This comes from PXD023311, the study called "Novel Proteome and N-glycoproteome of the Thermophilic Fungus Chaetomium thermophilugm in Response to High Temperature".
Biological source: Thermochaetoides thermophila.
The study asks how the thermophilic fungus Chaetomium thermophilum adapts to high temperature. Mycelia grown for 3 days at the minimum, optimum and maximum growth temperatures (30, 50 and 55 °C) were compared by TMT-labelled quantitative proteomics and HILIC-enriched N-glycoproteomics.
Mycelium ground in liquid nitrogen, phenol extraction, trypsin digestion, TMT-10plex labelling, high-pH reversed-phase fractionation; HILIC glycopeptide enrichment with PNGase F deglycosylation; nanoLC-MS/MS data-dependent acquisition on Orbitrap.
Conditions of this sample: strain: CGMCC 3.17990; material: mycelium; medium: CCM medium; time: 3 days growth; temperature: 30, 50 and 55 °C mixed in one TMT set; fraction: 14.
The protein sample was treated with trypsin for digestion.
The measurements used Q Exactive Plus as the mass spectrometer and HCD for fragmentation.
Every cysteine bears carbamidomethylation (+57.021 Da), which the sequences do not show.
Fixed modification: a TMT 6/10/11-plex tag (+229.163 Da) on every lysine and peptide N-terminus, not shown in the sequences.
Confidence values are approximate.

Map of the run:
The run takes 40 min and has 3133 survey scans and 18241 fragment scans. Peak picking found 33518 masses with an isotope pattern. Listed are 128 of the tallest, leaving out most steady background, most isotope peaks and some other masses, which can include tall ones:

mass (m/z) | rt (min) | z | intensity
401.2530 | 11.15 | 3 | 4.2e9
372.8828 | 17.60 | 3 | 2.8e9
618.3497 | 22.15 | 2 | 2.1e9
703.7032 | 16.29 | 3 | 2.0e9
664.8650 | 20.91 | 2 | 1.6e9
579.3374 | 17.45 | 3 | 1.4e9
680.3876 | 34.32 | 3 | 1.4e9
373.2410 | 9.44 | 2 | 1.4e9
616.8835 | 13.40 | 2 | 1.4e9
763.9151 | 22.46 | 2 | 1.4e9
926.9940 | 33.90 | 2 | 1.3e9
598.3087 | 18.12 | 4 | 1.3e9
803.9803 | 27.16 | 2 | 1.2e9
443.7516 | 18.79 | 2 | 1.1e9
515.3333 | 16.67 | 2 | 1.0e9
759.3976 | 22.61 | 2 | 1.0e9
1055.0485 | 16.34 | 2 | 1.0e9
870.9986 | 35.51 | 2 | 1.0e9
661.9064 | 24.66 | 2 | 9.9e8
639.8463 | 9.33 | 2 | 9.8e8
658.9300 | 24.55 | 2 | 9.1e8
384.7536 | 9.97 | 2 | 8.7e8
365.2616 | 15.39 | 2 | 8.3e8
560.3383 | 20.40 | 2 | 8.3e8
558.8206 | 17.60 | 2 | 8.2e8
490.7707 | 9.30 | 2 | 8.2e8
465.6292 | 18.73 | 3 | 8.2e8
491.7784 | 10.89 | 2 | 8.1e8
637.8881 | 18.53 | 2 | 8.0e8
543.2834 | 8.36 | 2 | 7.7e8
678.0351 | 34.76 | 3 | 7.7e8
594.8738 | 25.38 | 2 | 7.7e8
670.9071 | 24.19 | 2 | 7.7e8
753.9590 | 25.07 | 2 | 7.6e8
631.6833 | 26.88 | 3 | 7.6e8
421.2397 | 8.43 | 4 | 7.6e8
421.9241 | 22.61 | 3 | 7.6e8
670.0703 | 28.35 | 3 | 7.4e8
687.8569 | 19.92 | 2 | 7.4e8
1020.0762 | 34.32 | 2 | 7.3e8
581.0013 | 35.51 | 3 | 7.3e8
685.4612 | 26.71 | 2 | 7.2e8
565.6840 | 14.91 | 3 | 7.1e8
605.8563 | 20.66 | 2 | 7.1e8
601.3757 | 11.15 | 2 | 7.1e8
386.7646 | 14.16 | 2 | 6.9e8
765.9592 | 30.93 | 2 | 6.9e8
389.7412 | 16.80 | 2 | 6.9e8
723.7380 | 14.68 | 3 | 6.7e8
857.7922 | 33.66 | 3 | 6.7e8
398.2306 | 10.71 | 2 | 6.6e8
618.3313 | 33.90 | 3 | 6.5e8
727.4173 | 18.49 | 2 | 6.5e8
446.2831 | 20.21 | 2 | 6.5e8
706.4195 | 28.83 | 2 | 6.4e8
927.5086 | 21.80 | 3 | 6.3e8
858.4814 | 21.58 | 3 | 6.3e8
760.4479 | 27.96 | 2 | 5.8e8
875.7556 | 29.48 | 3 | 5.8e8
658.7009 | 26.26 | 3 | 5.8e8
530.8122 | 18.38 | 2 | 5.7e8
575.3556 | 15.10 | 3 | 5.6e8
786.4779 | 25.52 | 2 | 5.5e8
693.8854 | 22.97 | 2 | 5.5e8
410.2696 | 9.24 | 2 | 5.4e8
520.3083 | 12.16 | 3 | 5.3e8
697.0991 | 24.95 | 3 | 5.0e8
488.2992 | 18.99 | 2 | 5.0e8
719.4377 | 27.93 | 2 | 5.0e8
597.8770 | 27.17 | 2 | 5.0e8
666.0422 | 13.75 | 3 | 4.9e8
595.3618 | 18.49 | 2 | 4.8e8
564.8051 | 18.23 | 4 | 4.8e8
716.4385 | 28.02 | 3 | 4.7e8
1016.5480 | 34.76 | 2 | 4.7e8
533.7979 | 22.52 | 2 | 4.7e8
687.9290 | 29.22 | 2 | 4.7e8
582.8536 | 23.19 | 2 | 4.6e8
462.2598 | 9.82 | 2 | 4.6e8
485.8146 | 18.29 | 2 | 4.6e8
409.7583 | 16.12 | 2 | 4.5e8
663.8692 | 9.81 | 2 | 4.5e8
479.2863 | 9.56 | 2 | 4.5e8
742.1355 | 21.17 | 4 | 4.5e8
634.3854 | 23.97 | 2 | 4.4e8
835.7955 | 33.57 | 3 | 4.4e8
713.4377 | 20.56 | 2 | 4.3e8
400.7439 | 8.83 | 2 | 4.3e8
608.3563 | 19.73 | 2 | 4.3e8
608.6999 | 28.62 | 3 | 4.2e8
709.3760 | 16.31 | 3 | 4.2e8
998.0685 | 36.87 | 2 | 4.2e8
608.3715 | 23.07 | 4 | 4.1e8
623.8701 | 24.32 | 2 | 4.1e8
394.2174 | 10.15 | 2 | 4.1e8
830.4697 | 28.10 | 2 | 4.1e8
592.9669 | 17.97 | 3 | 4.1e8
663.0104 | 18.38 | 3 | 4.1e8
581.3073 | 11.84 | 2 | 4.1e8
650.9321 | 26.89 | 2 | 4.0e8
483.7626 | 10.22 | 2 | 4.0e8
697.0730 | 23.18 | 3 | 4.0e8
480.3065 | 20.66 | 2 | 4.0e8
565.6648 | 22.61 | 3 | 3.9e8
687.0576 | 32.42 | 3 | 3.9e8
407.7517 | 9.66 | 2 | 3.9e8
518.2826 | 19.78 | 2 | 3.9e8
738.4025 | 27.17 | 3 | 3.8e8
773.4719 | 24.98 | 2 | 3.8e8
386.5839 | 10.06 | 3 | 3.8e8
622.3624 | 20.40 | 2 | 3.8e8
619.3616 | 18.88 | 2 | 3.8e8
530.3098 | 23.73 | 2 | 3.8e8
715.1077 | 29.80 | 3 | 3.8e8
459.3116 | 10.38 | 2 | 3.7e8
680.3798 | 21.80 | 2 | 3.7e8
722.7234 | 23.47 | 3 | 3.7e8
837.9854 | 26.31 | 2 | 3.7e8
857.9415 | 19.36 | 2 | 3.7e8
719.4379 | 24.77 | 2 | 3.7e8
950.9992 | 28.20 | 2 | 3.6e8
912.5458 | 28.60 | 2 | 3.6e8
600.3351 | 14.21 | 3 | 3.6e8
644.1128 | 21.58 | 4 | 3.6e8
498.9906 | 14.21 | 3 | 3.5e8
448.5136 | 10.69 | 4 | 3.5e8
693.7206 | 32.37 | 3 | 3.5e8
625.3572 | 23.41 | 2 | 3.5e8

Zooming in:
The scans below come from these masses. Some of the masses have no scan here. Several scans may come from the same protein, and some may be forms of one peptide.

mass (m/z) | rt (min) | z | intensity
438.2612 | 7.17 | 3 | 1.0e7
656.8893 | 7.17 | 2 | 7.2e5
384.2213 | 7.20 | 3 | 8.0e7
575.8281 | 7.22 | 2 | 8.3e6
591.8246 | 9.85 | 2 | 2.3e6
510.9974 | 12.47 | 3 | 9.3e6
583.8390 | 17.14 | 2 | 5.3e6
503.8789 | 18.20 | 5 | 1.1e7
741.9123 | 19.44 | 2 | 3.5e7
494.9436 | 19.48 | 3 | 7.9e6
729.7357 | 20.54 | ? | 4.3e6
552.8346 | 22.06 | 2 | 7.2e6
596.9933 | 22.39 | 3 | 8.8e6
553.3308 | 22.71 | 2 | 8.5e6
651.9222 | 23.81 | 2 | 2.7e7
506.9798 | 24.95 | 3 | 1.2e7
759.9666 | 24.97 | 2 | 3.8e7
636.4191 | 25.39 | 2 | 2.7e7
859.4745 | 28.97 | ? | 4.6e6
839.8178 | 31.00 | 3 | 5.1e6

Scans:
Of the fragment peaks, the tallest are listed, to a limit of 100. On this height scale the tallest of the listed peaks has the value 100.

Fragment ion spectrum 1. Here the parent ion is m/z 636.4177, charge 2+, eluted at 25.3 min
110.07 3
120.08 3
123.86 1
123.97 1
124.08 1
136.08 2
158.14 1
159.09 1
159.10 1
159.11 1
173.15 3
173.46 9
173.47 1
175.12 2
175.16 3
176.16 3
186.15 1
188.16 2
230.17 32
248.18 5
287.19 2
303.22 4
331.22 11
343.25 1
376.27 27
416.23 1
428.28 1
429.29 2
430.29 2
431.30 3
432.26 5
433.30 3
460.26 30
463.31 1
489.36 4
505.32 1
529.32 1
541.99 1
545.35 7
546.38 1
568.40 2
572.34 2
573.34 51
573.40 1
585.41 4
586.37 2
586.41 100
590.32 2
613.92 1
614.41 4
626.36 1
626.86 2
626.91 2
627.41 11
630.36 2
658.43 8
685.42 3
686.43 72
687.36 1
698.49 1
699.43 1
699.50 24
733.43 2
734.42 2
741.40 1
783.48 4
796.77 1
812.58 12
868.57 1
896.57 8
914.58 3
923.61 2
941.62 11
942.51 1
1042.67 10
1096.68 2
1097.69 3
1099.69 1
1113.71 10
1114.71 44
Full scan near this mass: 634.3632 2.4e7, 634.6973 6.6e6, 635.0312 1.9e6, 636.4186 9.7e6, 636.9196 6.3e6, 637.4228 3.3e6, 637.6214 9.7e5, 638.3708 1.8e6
Assignments: y1 at 376.27, y2 at 489.36, y3 at 586.41, y4 at 699.50, y5 at 812.58, y6 at 941.62, b1 at 331.22, b2 at 460.26, b3 at 573.34, b4 at 686.43, b5 at 783.48, b6 at 896.57, y3-H2O at 568.40, y6-H2O at 923.61, a1 at 303.22, a2 at 432.26, a3 at 545.35, a4 at 658.43, a6 at 868.57, precursor-H2O 2+ at 627.41, tag ion at 230.17
First choice: TELLPLK
ID confidence: secure
From: Glycerol-3-phosphate O-acyltransferase-like protein (CTHT_0041240, G0SA73, Chaetomium thermophilum)

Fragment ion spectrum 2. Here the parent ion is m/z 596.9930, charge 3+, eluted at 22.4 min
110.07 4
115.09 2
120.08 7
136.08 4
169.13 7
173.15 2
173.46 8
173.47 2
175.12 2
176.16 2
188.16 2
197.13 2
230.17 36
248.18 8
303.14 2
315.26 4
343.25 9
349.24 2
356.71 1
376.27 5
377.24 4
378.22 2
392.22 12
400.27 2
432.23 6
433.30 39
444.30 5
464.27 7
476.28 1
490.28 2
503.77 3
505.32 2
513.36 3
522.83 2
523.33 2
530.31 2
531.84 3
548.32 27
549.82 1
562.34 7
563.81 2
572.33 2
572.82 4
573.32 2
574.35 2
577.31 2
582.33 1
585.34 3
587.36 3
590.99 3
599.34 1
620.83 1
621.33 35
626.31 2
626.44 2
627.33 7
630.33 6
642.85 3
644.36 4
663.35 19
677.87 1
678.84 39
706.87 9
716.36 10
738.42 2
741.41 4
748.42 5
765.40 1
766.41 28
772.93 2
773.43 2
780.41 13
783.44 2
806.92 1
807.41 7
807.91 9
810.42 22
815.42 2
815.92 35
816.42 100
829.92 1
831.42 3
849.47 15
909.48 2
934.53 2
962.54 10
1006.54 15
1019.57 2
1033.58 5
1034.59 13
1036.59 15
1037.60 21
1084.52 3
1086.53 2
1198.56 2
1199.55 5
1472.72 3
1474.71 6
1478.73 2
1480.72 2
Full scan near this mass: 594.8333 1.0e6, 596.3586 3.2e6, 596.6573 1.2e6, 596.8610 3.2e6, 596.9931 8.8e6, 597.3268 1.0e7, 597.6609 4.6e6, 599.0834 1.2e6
Assignments: y1 at 376.27, y2 at 433.30, y3 at 548.32, y4 at 663.35, y5 at 810.42, y6 at 909.48, y7 at 1006.54, y7 2+ at 503.77, y10 2+ at 706.87, b1 at 377.24, b2 at 464.27, b3 at 627.33, b4 at 783.44, b4 2+ at 392.22, b6 2+ at 490.28, b7 2+ at 563.81, b8 2+ at 621.33, b9 2+ at 678.84, y3-H2O at 530.31, y8-H2O 2+ at 572.82, b4-NH3 at 766.41, b5-NH3 2+ at 432.23, b6-NH3 at 962.54, a1 at 349.24, a3 at 599.34, precursor-H2O 3+ at 590.99, internal PV-CO at 169.13, internal PV at 197.13, immonium F at 120.08, immonium Y at 136.08, tag ion at 230.17
First choice: FSYRPVFDN[Deamidated]GK
ID confidence: secure
From: MEMO1 family protein (CTHT_0048080, G0SAX0, Chaetomium thermophilum)

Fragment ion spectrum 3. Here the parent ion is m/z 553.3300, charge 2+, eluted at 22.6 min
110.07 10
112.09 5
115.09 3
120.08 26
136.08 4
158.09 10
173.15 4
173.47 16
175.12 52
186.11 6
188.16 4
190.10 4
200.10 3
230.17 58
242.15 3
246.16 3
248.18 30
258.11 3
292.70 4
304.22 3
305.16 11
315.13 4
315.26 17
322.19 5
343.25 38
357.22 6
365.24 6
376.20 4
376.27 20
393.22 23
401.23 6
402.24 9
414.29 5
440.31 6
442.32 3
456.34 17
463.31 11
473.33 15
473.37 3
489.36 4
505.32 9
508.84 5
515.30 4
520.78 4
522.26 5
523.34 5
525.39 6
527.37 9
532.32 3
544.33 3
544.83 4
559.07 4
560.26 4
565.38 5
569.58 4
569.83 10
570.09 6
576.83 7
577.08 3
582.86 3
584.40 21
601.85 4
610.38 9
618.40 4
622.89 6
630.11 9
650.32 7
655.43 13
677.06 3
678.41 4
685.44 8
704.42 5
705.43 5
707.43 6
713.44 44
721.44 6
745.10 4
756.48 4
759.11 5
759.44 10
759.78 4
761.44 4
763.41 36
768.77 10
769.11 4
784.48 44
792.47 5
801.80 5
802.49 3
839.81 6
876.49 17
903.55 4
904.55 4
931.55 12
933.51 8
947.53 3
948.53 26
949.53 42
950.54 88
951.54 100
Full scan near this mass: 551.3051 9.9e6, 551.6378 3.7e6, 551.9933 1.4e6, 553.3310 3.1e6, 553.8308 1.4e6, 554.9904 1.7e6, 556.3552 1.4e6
Assignments: y1 at 175.12, y2 at 246.16, y4 at 402.24, y7 at 763.41, b1 at 343.25, b2 at 442.32, b4 at 704.42, b5 at 761.44, b7 at 931.55, y1-NH3 at 158.09, a1 at 315.26, a7 at 903.55, precursor-H2O 2+ at 544.33, immonium R-NH3 at 112.09, immonium F at 120.08, tag ion at 230.17, precursor-H2O 2+ isotope at 544.83
First choice: LVFDGVAR
ID confidence: probable
From: Glycerol-3-phosphate O-acyltransferase-like protein (CTHT_0041240, G0SA73, Chaetomium thermophilum)

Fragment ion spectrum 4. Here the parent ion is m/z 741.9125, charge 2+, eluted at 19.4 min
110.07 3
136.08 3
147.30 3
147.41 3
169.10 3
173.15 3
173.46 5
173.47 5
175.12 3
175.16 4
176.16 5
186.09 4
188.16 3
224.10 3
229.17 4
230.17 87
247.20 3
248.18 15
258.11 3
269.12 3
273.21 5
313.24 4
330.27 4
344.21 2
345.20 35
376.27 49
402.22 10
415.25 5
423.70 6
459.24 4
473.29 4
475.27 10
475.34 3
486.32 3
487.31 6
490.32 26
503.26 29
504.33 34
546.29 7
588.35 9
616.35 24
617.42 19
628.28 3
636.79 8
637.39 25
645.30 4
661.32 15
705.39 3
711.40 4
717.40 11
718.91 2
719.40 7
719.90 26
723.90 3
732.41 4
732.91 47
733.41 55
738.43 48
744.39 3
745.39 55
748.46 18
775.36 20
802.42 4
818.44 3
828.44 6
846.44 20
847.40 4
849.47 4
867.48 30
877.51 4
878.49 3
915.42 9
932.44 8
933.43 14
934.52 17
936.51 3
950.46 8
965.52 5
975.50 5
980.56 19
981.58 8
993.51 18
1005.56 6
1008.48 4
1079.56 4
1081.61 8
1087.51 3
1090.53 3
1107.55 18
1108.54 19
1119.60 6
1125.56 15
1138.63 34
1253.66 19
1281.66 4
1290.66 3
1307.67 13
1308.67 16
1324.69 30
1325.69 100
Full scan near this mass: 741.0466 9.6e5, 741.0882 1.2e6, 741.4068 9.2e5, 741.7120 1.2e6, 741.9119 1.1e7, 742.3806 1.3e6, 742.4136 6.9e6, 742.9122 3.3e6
Assignments: y1 at 376.27, y2 at 490.32, y3 at 637.39, y4 at 738.43, y5 at 867.48, y6 at 980.56, y7 at 1081.61, y8 at 1138.63, b1 at 345.20, b2 at 402.22, b3 at 503.26, b4 at 616.35, b5 at 745.39, b6 at 846.44, b7 at 993.51, b8 at 1107.55, y2-NH3 at 473.29, y5-H2O at 849.47, b6-H2O at 828.44, b7-H2O at 975.50, b8-NH3 at 1090.53, a3 at 475.27, a4 at 588.35, a5 at 717.40, a6 at 818.44, a7 at 965.52, precursor-H2O 2+ at 732.91, precursor-NH3 2+ at 733.41, tag ion at 230.17
First choice: DGTLETFNK
ID confidence: secure
From: Aconitate hydratase, mitochondrial (CTHT_0062780, G0SE79, Chaetomium thermophilum)

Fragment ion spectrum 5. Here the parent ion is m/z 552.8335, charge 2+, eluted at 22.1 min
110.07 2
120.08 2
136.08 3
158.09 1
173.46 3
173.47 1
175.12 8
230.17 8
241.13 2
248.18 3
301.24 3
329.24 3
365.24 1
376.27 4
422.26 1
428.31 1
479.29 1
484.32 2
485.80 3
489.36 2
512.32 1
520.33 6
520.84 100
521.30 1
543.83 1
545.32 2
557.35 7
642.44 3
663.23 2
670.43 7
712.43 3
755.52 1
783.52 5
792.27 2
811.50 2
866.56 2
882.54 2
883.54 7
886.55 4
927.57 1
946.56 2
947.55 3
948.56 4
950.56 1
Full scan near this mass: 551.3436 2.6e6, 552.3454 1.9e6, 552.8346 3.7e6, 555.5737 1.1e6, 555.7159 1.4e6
Assignments: y1 at 175.12, b1 at 329.24, b2 at 428.31, b3 at 557.35, b4 at 670.43, b5 at 783.52, y1-NH3 at 158.09, y4-CH4SO at 484.32, y6-CH4SO at 712.43, b6-CH4SO at 866.56, a1 at 301.24, a4 at 642.44, a5 at 755.52, precursor-CH4SO 2+ at 520.84, precursor-H2O 2+ at 543.83, tag ion at 230.17
First choice: VVEILM[Oxidation]R
ID confidence: secure
From: aldehyde dehydrogenase (NAD(+)) (CTHT_0012800, G0S195, Chaetomium thermophilum)

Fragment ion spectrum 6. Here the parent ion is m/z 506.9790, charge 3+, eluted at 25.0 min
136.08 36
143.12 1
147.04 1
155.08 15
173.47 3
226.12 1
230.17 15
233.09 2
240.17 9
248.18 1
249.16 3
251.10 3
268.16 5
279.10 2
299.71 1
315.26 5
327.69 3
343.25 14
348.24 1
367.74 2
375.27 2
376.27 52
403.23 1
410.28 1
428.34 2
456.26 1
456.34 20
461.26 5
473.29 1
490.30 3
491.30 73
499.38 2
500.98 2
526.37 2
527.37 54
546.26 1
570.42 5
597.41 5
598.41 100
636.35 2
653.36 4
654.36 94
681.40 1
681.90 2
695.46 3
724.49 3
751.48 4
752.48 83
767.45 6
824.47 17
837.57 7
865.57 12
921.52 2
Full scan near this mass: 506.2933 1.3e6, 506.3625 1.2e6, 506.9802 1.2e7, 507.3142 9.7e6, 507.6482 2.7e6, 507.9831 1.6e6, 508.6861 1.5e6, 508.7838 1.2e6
Assignments: y1 at 376.27, y2 at 491.30, y3 at 654.36, y3 2+ at 327.69, y4 at 767.45, y5 at 824.47, y6 at 921.52, y6 2+ at 461.26, b1 at 343.25, b2 at 456.34, b3 at 527.37, b4 at 598.41, b5 at 695.46, b6 at 752.48, b7 at 865.57, y2-H2O at 473.29, y3-H2O at 636.35, a1 at 315.26, a2 at 428.34, a3 at 499.38, a4 at 570.42, a6 at 724.49, a7 at 837.57, precursor-H2O 3+ at 500.98, internal PG at 155.08, internal APG at 226.12, internal YD-CO at 251.10, internal PGI at 268.16, internal YD at 279.10, internal PGIYD at 546.26, immonium Y at 136.08, tag ion at 230.17
First choice: IIAAPGIYDK
ID confidence: secure
From: aldehyde dehydrogenase (NAD(+)) (CTHT_0012800, G0S195, Chaetomium thermophilum)

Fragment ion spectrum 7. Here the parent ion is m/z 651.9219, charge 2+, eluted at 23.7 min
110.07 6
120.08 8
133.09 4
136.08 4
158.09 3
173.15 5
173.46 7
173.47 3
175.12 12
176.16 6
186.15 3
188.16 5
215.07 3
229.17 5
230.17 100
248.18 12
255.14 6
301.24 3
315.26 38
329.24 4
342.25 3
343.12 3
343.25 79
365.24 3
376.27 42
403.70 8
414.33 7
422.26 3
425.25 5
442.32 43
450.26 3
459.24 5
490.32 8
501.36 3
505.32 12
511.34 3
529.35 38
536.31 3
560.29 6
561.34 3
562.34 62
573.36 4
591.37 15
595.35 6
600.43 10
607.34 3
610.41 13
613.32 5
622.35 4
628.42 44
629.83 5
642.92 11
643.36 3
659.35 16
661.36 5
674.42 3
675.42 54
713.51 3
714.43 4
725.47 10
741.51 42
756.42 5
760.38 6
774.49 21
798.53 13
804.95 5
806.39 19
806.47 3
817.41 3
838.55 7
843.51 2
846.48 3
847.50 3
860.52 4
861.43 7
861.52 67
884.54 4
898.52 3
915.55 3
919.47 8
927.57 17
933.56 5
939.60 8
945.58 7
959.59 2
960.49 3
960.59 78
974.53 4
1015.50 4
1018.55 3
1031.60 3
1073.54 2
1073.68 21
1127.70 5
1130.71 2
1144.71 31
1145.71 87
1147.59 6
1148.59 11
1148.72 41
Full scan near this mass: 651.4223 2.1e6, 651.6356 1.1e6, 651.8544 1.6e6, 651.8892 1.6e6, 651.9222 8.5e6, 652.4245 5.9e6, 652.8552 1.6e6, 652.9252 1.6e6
Assignments: y1 at 376.27, y2 at 505.32, y3 at 562.34, y4 at 675.42, y5 at 774.49, y6 at 861.52, y7 at 960.59, b1 at 343.25, b2 at 442.32, b3 at 529.35, b4 at 628.42, b5 at 741.51, b6 at 798.53, b7 at 927.57, y6-H2O at 843.51, y6-H2O 2+ at 422.26, b3-H2O at 511.34, b4-H2O at 610.41, a1 at 315.26, a2 at 414.33, a3 at 501.36, a4 at 600.43, a5 at 713.51, precursor-H2O 2+ at 642.92, tag ion at 230.17
First choice: IVSVIGEK
ID confidence: secure
From: Putative 2 iron, 2 sulfur cluster binding protein (CTHT_0047550, G0S9X8, Chaetomium thermophilum)

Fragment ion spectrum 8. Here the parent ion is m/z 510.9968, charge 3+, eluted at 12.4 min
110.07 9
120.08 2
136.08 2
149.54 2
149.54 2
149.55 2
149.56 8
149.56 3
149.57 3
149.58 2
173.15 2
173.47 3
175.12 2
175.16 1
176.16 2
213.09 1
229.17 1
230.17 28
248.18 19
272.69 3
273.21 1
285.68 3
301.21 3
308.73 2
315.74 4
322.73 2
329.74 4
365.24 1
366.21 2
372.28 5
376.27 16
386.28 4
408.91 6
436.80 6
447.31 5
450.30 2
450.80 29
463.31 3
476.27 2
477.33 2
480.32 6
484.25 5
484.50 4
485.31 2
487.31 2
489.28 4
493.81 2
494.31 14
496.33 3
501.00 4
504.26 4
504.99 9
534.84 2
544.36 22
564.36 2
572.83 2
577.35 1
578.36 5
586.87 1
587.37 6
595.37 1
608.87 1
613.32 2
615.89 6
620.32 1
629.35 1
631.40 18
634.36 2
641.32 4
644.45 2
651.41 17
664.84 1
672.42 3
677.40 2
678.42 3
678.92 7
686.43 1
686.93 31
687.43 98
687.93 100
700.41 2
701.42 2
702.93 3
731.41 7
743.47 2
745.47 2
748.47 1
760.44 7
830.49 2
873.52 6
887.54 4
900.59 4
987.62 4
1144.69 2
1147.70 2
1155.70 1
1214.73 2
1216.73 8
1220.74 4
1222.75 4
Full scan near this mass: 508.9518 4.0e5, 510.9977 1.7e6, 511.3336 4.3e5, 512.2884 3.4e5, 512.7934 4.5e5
Assignments: y1 at 376.27, y2 at 447.31, y3 at 544.36, y3 2+ at 272.69, y4 at 631.40, y5 at 760.44, y6 at 873.52, y7 2+ at 615.89, b1 at 301.21, b2 2+ at 329.74, b3 2+ at 386.28, b4 at 900.59, b4 2+ at 450.80, b5 at 987.62, b5 2+ at 494.31, b7 at 1155.70, b7 2+ at 578.36, b5-H2O 2+ at 485.31, a1 at 273.21, precursor-H2O 3+ at 504.99, tag ion at 230.17
First choice: AKLESPAK
ID confidence: secure
From: Uncharacterized protein (CTHT_0052600, G0SDQ3, Chaetomium thermophilum)

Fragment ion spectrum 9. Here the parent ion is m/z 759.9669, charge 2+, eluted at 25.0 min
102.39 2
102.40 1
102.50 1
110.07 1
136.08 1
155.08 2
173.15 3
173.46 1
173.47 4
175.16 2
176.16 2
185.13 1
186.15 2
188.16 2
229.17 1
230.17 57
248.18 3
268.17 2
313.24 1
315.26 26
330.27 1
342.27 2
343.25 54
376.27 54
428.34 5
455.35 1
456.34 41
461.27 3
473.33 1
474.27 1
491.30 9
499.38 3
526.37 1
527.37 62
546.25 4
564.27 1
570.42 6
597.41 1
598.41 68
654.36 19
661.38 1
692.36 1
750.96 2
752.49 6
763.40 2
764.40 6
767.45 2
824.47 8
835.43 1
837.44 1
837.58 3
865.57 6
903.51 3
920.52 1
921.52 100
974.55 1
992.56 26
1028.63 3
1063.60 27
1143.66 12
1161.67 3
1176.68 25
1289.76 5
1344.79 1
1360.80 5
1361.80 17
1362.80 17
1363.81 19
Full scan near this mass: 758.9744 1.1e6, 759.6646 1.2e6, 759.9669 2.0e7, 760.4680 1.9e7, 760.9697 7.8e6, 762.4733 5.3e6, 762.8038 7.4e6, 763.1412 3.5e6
Same neutral mass as scan 6, in a different charge state and at about the same time. The peaks in common include that scan's b7, y1, y2, y3, y4, y5, y6 and y6 2+.
Assignments: y1 at 376.27, y2 at 491.30, y3 at 654.36, y4 at 767.45, y5 at 824.47, y6 at 921.52, y6 2+ at 461.27, y7 at 992.56, y8 at 1063.60, y9 at 1176.68, b1 at 343.25, b2 at 456.34, b3 at 527.37, b4 at 598.41, b6 at 752.49, b7 at 865.57, b8 at 1028.63, b9 at 1143.66, y2-NH3 at 474.27, y6-H2O at 903.51, y7-H2O at 974.55, a1 at 315.26, a2 at 428.34, a3 at 499.38, a4 at 570.42, a7 at 837.58, precursor-H2O 2+ at 750.96, internal PG at 155.08, internal IA at 185.13, internal PGI at 268.17, internal PGIYD at 546.25, immonium Y at 136.08, tag ion at 230.17
First choice: IIAAPGIYDK
ID confidence: secure
From: aldehyde dehydrogenase (NAD(+)) (CTHT_0012800, G0S195, Chaetomium thermophilum)

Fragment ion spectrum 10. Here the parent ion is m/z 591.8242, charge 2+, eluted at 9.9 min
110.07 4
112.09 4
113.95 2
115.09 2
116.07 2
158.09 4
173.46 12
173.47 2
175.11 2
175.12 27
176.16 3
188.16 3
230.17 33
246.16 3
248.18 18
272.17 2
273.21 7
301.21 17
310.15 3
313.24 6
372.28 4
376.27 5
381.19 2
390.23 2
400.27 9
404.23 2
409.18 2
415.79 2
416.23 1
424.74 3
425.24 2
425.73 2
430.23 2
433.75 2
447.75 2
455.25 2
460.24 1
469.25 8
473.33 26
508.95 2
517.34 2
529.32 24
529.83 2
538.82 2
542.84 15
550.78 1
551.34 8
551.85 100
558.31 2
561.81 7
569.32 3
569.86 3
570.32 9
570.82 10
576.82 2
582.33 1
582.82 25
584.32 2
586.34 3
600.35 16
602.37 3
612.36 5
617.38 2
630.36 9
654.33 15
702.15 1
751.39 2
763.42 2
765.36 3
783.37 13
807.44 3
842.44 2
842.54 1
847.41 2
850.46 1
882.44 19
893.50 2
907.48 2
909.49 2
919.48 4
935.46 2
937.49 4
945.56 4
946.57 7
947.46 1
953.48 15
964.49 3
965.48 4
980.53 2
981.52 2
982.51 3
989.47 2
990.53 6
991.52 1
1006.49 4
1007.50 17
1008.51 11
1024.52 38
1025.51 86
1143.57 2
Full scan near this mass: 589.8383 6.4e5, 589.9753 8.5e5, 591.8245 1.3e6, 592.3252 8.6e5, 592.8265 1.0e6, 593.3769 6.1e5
Assignments: y1 at 175.12, y2 at 246.16, y6 at 654.33, y7 at 783.37, y8 at 882.44, b1 at 301.21, b2 at 400.27, b3 at 529.32, b4 at 600.35, b7 at 937.49, b7 2+ at 469.25, y1-NH3 at 158.09, y7-H2O at 765.36, b7-H2O at 919.48, b7-H2O 2+ at 460.24, b8-H2O at 990.53, a1 at 273.21, a2 at 372.28, a7 at 909.49, precursor-H2O 2+ at 582.82, internal EAHA at 409.18, immonium H at 110.07, immonium R-NH3 at 112.09, tag ion at 230.17
First choice: AVEAHAEAR
ID confidence: secure
From: Uncharacterized protein (CTHT_0071660, G0SFP8, Chaetomium thermophilum)

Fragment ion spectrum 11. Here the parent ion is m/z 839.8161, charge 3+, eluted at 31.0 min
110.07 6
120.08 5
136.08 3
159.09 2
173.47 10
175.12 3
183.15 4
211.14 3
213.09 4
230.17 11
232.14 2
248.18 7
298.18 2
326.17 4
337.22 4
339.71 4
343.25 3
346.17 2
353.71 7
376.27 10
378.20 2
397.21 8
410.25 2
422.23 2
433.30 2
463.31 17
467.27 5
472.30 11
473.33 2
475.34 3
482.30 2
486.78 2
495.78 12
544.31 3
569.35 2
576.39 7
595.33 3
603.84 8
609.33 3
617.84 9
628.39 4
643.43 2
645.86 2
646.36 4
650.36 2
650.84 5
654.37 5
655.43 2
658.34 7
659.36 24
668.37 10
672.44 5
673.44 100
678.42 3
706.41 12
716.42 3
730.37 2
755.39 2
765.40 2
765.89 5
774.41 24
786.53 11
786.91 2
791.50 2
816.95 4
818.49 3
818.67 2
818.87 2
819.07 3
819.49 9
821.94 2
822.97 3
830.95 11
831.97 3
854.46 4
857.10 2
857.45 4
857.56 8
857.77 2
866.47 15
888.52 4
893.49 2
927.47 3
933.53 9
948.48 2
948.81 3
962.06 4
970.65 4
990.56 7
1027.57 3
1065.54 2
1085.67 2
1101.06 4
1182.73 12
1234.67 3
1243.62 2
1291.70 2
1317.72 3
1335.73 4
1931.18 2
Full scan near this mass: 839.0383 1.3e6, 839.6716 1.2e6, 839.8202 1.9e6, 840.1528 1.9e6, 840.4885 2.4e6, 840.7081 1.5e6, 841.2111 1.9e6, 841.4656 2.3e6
Assignments: y1 at 376.27, y2 at 463.31, y3 at 576.39, y4 at 673.44, y4 2+ at 337.22, y5 at 786.53, y6 at 857.56, y7 at 970.65, y8 at 1085.67, y9 at 1182.73, b1 at 343.25, b2 at 472.30, b3 at 569.35, b4 at 706.41, b4 2+ at 353.71, b5 at 819.49, b5 2+ at 410.25, b6 at 933.53, b6 2+ at 467.27, b7 at 990.56, b7 2+ at 495.78, b8 2+ at 544.31, b9 at 1234.67, b9 2+ at 617.84, b10 at 1335.73, b10 2+ at 668.37, b12 2+ at 774.41, b13 2+ at 830.95, b14 2+ at 866.47, y4-H2O at 655.43, b7-H2O 2+ at 486.78, b9-NH3 2+ at 609.33, b10-H2O at 1317.72, b10-H2O 2+ at 659.36, b12-H2O 2+ at 765.40, b12-NH3 2+ at 765.89, b13-H2O 2+ at 821.94, b14-H2O 2+ at 857.45, a4 at 678.42, a5 at 791.50, internal IP-CO at 183.15, internal IP at 211.14, internal PD at 213.09, internal PLS at 298.18, internal PDL at 326.17, internal PFT at 346.17, internal PDLA at 397.21, immonium H at 110.07, immonium F at 120.08, tag ion at 230.17
First choice: LEPHLNGPFTPDLAIPLSK
ID confidence: secure
From: Aconitate hydratase, mitochondrial (CTHT_0062780, G0SE79, Chaetomium thermophilum)

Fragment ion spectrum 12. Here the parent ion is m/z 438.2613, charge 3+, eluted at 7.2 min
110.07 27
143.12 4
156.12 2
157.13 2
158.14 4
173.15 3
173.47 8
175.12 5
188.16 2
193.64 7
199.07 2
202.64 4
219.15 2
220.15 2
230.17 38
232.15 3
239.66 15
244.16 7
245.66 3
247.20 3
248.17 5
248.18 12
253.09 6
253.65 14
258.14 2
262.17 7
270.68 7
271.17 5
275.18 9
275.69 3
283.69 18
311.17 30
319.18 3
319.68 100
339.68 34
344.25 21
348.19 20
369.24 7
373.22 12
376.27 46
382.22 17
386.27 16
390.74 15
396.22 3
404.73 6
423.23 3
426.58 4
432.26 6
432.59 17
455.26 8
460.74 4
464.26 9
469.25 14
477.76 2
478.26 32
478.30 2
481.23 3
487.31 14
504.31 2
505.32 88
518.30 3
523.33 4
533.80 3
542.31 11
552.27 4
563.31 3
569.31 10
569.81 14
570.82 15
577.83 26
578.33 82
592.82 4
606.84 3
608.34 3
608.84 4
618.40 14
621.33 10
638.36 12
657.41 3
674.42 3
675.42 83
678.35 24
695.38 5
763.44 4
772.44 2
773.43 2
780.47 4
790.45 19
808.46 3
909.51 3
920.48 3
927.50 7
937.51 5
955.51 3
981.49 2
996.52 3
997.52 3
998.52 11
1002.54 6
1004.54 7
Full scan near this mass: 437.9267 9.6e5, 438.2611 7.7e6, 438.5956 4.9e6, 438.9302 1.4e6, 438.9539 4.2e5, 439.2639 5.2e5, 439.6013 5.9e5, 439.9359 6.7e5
Assignments: y1 at 376.27, y2 at 505.32, y3 at 618.40, y4 at 675.42, y5 at 790.45, y6 at 927.50, y6 2+ at 464.26, b1 at 386.27, b1 2+ at 193.64, b2 at 523.33, b2 2+ at 262.17, b3 at 638.36, b3 2+ at 319.68, b4 at 695.38, b4 2+ at 348.19, b5 at 808.46, b5 2+ at 404.73, b6 at 937.51, b6 2+ at 469.25, y2-H2O at 487.31, y2-H2O 2+ at 244.16, y4-H2O at 657.41, y5-H2O at 772.44, y5-NH3 at 773.43, y6-H2O 2+ at 455.26, b2-NH3 2+ at 253.65, b3-NH3 at 621.33, b3-NH3 2+ at 311.17, b4-NH3 at 678.35, b4-NH3 2+ at 339.68, b5-NH3 2+ at 396.22, b6-NH3 at 920.48, b6-NH3 2+ at 460.74, a5 at 780.47, a6 at 909.51, precursor-H2O 3+ at 432.26, precursor-NH3 3+ at 432.59, internal HD at 253.09, immonium H at 110.07, tag ion at 230.17
First choice: RHDGIEK
ID confidence: secure
From: Aconitate hydratase, mitochondrial (CTHT_0062780, G0SE79, Chaetomium thermophilum)

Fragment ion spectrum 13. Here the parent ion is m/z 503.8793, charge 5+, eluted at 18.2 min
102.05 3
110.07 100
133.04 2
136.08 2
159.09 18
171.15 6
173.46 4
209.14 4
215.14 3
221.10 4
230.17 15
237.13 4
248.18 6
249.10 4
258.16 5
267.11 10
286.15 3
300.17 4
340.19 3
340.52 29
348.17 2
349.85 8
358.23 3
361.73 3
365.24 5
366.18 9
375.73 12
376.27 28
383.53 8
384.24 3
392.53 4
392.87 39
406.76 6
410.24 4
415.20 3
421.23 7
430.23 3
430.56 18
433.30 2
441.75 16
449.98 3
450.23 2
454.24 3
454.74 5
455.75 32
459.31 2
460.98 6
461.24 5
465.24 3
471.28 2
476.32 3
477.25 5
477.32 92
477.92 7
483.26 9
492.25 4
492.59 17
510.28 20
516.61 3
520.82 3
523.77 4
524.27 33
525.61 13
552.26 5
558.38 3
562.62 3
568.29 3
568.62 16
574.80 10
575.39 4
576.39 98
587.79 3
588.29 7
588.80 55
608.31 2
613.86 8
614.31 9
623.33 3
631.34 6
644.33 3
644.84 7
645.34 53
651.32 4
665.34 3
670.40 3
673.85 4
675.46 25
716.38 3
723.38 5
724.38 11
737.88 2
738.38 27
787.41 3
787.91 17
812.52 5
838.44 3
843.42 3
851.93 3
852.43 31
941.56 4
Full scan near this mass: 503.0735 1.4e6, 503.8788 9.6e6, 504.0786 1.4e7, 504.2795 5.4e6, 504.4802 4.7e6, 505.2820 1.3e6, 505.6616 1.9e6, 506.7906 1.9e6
Assignments: none
First choice: unknown

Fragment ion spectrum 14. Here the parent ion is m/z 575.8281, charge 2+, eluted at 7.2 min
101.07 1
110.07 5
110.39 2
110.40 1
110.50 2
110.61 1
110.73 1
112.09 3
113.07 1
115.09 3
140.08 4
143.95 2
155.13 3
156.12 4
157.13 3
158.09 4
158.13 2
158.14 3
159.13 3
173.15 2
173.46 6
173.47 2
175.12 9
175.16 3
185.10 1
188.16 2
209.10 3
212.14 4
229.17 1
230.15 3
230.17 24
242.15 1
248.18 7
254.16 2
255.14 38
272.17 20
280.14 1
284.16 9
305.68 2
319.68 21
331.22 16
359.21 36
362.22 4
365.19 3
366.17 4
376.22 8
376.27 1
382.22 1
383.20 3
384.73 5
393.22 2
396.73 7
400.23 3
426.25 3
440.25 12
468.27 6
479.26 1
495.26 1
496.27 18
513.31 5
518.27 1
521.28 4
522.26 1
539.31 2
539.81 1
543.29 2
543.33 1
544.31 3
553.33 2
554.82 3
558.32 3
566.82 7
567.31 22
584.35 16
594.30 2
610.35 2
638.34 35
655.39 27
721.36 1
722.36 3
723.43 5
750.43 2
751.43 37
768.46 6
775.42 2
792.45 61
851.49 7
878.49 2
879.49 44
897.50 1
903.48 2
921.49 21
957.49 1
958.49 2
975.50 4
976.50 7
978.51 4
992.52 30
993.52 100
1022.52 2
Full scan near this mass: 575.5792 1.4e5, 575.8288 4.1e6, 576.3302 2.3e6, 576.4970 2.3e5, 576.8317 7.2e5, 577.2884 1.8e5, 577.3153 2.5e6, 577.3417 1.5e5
Assignments: y1 at 175.12, y2 at 272.17, y3 at 400.23, y4 at 513.31, y5 at 584.35, y6 at 655.39, y7 at 792.45, y7 2+ at 396.73, b1 at 359.21, b2 at 496.27, b3 at 567.31, b4 at 638.34, b4 2+ at 319.68, b5 at 751.43, b5 2+ at 376.22, b6 at 879.49, b6 2+ at 440.25, y1-NH3 at 158.09, y2-H2O at 254.16, y2-NH3 at 255.14, y3-H2O at 382.22, y3-NH3 at 383.20, y7-NH3 at 775.42, a1 at 331.22, a2 at 468.27, a3 at 539.31, a4 at 610.35, a5 at 723.43, a6 at 851.49, precursor-H2O 2+ at 566.82, internal HA at 209.10, internal LQ at 242.15, internal HAA at 280.14, internal HAAL at 393.22, immonium Q at 101.07, immonium H at 110.07, immonium R-NH3 at 112.09, tag ion at 230.17
First choice: EHAALQPR
ID confidence: secure
From: Aconitate hydratase, mitochondrial (CTHT_0062780, G0SE79, Chaetomium thermophilum)

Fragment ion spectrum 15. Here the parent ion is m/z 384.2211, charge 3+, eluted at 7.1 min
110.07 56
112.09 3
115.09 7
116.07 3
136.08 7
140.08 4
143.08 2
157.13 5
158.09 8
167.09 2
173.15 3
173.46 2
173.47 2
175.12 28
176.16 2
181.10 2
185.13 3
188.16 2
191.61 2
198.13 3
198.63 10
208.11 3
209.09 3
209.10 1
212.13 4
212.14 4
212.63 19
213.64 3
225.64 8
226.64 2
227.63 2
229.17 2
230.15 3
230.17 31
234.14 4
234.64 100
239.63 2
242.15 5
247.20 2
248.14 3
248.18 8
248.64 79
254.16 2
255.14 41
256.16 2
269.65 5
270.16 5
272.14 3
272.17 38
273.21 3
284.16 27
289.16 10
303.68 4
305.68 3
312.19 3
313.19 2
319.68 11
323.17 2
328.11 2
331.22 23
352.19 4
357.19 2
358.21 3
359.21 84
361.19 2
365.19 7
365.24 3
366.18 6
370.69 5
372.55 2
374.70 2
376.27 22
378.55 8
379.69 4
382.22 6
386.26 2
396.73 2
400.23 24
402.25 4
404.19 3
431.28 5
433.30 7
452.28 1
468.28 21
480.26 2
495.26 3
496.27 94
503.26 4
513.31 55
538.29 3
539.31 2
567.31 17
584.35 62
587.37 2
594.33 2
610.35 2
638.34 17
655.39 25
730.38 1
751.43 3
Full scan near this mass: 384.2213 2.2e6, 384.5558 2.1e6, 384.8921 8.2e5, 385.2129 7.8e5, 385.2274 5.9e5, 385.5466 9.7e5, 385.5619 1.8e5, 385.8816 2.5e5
Same neutral mass as scan 14, at another charge and at about the same time. Recurring here: scan 14's b5, y1, y2, y3, y4, y5, y6 and y7 2+.
Assignments: y1 at 175.12, y2 at 272.17, y3 at 400.23, y4 at 513.31, y5 at 584.35, y6 at 655.39, y7 2+ at 396.73, b1 at 359.21, b2 at 496.27, b2 2+ at 248.64, b3 at 567.31, b3 2+ at 284.16, b4 at 638.34, b4 2+ at 319.68, b5 at 751.43, y1-NH3 at 158.09, y2-H2O at 254.16, y2-NH3 at 255.14, y3-H2O at 382.22, b2-H2O 2+ at 239.63, b7-NH3 2+ at 480.26, a1 at 331.22, a2 at 468.28, a3 at 539.31, a4 at 610.35, internal AA-CO at 115.09, internal AA at 143.08, internal AL-CO at 157.13, internal AL at 185.13, internal HA at 209.10, internal LQ at 242.15, internal AAL at 256.16, internal ALQ at 313.19, immonium H at 110.07, immonium R-NH3 at 112.09, tag ion at 230.17
First choice: EHAALQPR
ID confidence: secure
From: Aconitate hydratase, mitochondrial (CTHT_0062780, G0SE79, Chaetomium thermophilum)

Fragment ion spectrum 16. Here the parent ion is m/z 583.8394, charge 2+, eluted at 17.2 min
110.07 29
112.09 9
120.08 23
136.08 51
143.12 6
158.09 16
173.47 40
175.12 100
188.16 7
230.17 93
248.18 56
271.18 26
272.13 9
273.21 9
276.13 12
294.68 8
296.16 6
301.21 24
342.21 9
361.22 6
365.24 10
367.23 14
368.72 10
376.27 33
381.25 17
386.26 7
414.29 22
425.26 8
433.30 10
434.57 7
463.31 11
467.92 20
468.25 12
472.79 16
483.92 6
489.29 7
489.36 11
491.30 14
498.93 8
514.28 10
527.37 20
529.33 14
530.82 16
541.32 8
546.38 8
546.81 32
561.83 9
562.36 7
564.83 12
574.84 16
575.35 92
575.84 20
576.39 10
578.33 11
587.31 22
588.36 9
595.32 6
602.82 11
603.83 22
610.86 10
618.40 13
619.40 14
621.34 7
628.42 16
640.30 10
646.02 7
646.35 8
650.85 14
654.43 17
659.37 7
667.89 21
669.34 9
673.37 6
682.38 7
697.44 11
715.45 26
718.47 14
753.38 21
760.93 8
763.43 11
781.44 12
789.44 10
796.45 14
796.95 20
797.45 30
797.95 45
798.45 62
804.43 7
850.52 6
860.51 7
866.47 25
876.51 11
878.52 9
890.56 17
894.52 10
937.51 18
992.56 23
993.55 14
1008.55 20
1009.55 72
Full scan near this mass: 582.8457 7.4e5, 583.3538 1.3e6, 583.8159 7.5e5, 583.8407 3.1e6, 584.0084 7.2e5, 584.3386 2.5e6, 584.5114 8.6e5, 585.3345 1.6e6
Assignments: y1 at 175.12, y5 at 640.30, y6 at 753.38, y7 at 866.47, b1 at 301.21, b2 at 414.29, b3 at 527.37, b4 at 628.42, b5 at 715.45, b6 at 878.52, b7 at 992.56, y1-NH3 at 158.09, y2-NH3 at 272.13, b5-H2O at 697.44, b6-H2O at 860.51, a1 at 273.21, a6 at 850.52, precursor-H2O 2+ at 574.84, immonium R-NH3 at 112.09, immonium Y at 136.08, tag ion at 230.17
First choice: AILTSYNR
ID confidence: secure
From: Aconitate hydratase, mitochondrial (CTHT_0062780, G0SE79, Chaetomium thermophilum)

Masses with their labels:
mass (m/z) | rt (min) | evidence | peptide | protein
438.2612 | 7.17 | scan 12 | RHDGIEK | Aconitate hydratase, mitochondrial (G0SE79)
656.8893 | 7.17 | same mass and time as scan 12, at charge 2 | RHDGIEK | Aconitate hydratase, mitochondrial (G0SE79)
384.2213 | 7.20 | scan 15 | EHAALQPR | Aconitate hydratase, mitochondrial (G0SE79)
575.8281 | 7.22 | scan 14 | EHAALQPR | Aconitate hydratase, mitochondrial (G0SE79)
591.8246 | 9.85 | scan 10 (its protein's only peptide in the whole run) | AVEAHAEAR | Uncharacterized protein (G0SFP8) (rests on one peptide)
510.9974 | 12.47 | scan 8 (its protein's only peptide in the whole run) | AKLESPAK | Uncharacterized protein (G0SDQ3) (rests on one peptide)
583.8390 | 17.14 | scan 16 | AILTSYNR | Aconitate hydratase, mitochondrial (G0SE79)
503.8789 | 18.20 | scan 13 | unknown | -
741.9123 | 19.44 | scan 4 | DGTLETFNK | Aconitate hydratase, mitochondrial (G0SE79)
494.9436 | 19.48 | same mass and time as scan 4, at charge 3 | DGTLETFNK | Aconitate hydratase, mitochondrial (G0SE79)
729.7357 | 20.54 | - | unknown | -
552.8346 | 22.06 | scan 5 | VVEILM[Oxidation]R | aldehyde dehydrogenase (NAD(+)) (G0S195)
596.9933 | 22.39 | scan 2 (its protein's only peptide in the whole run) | FSYRPVFDN[Deamidated]GK | MEMO1 family protein (G0SAX0) (rests on one peptide)
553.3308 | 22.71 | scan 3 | LVFDGVAR | Glycerol-3-phosphate O-acyltransferase-like protein (G0SA73)
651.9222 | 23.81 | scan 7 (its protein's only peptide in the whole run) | IVSVIGEK | Putative 2 iron, 2 sulfur cluster binding protein (G0S9X8) (rests on one peptide)
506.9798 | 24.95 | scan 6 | IIAAPGIYDK | aldehyde dehydrogenase (NAD(+)) (G0S195)
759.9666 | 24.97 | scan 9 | IIAAPGIYDK | aldehyde dehydrogenase (NAD(+)) (G0S195)
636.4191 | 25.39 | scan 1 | TELLPLK | Glycerol-3-phosphate O-acyltransferase-like protein (G0SA73)
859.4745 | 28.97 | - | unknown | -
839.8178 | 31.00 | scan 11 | LEPHLNGPFTPDLAIPLSK | Aconitate hydratase, mitochondrial (G0SE79)

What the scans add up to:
- Scans 1 and 3: 2 peptides of Glycerol-3-phosphate O-acyltransferase-like protein (CTHT_0041240, G0SA73, Chaetomium thermophilum). These scans cover residues 239-245 and 590-597 of its 759 residues.
- Scans 4, 11, 12, 14, 15 and 16: 5 peptides of Aconitate hydratase, mitochondrial (CTHT_0062780, G0SE79, Chaetomium thermophilum). These scans cover residues 367-385, 452-460, 479-485, 490-497 and 697-704 of its 812 residues.
- Scans 5, 6 and 9: 2 peptides of aldehyde dehydrogenase (NAD(+)) (CTHT_0012800, G0S195, Chaetomium thermophilum). These scans cover residues 341-347 and 363-372 of its 608 residues.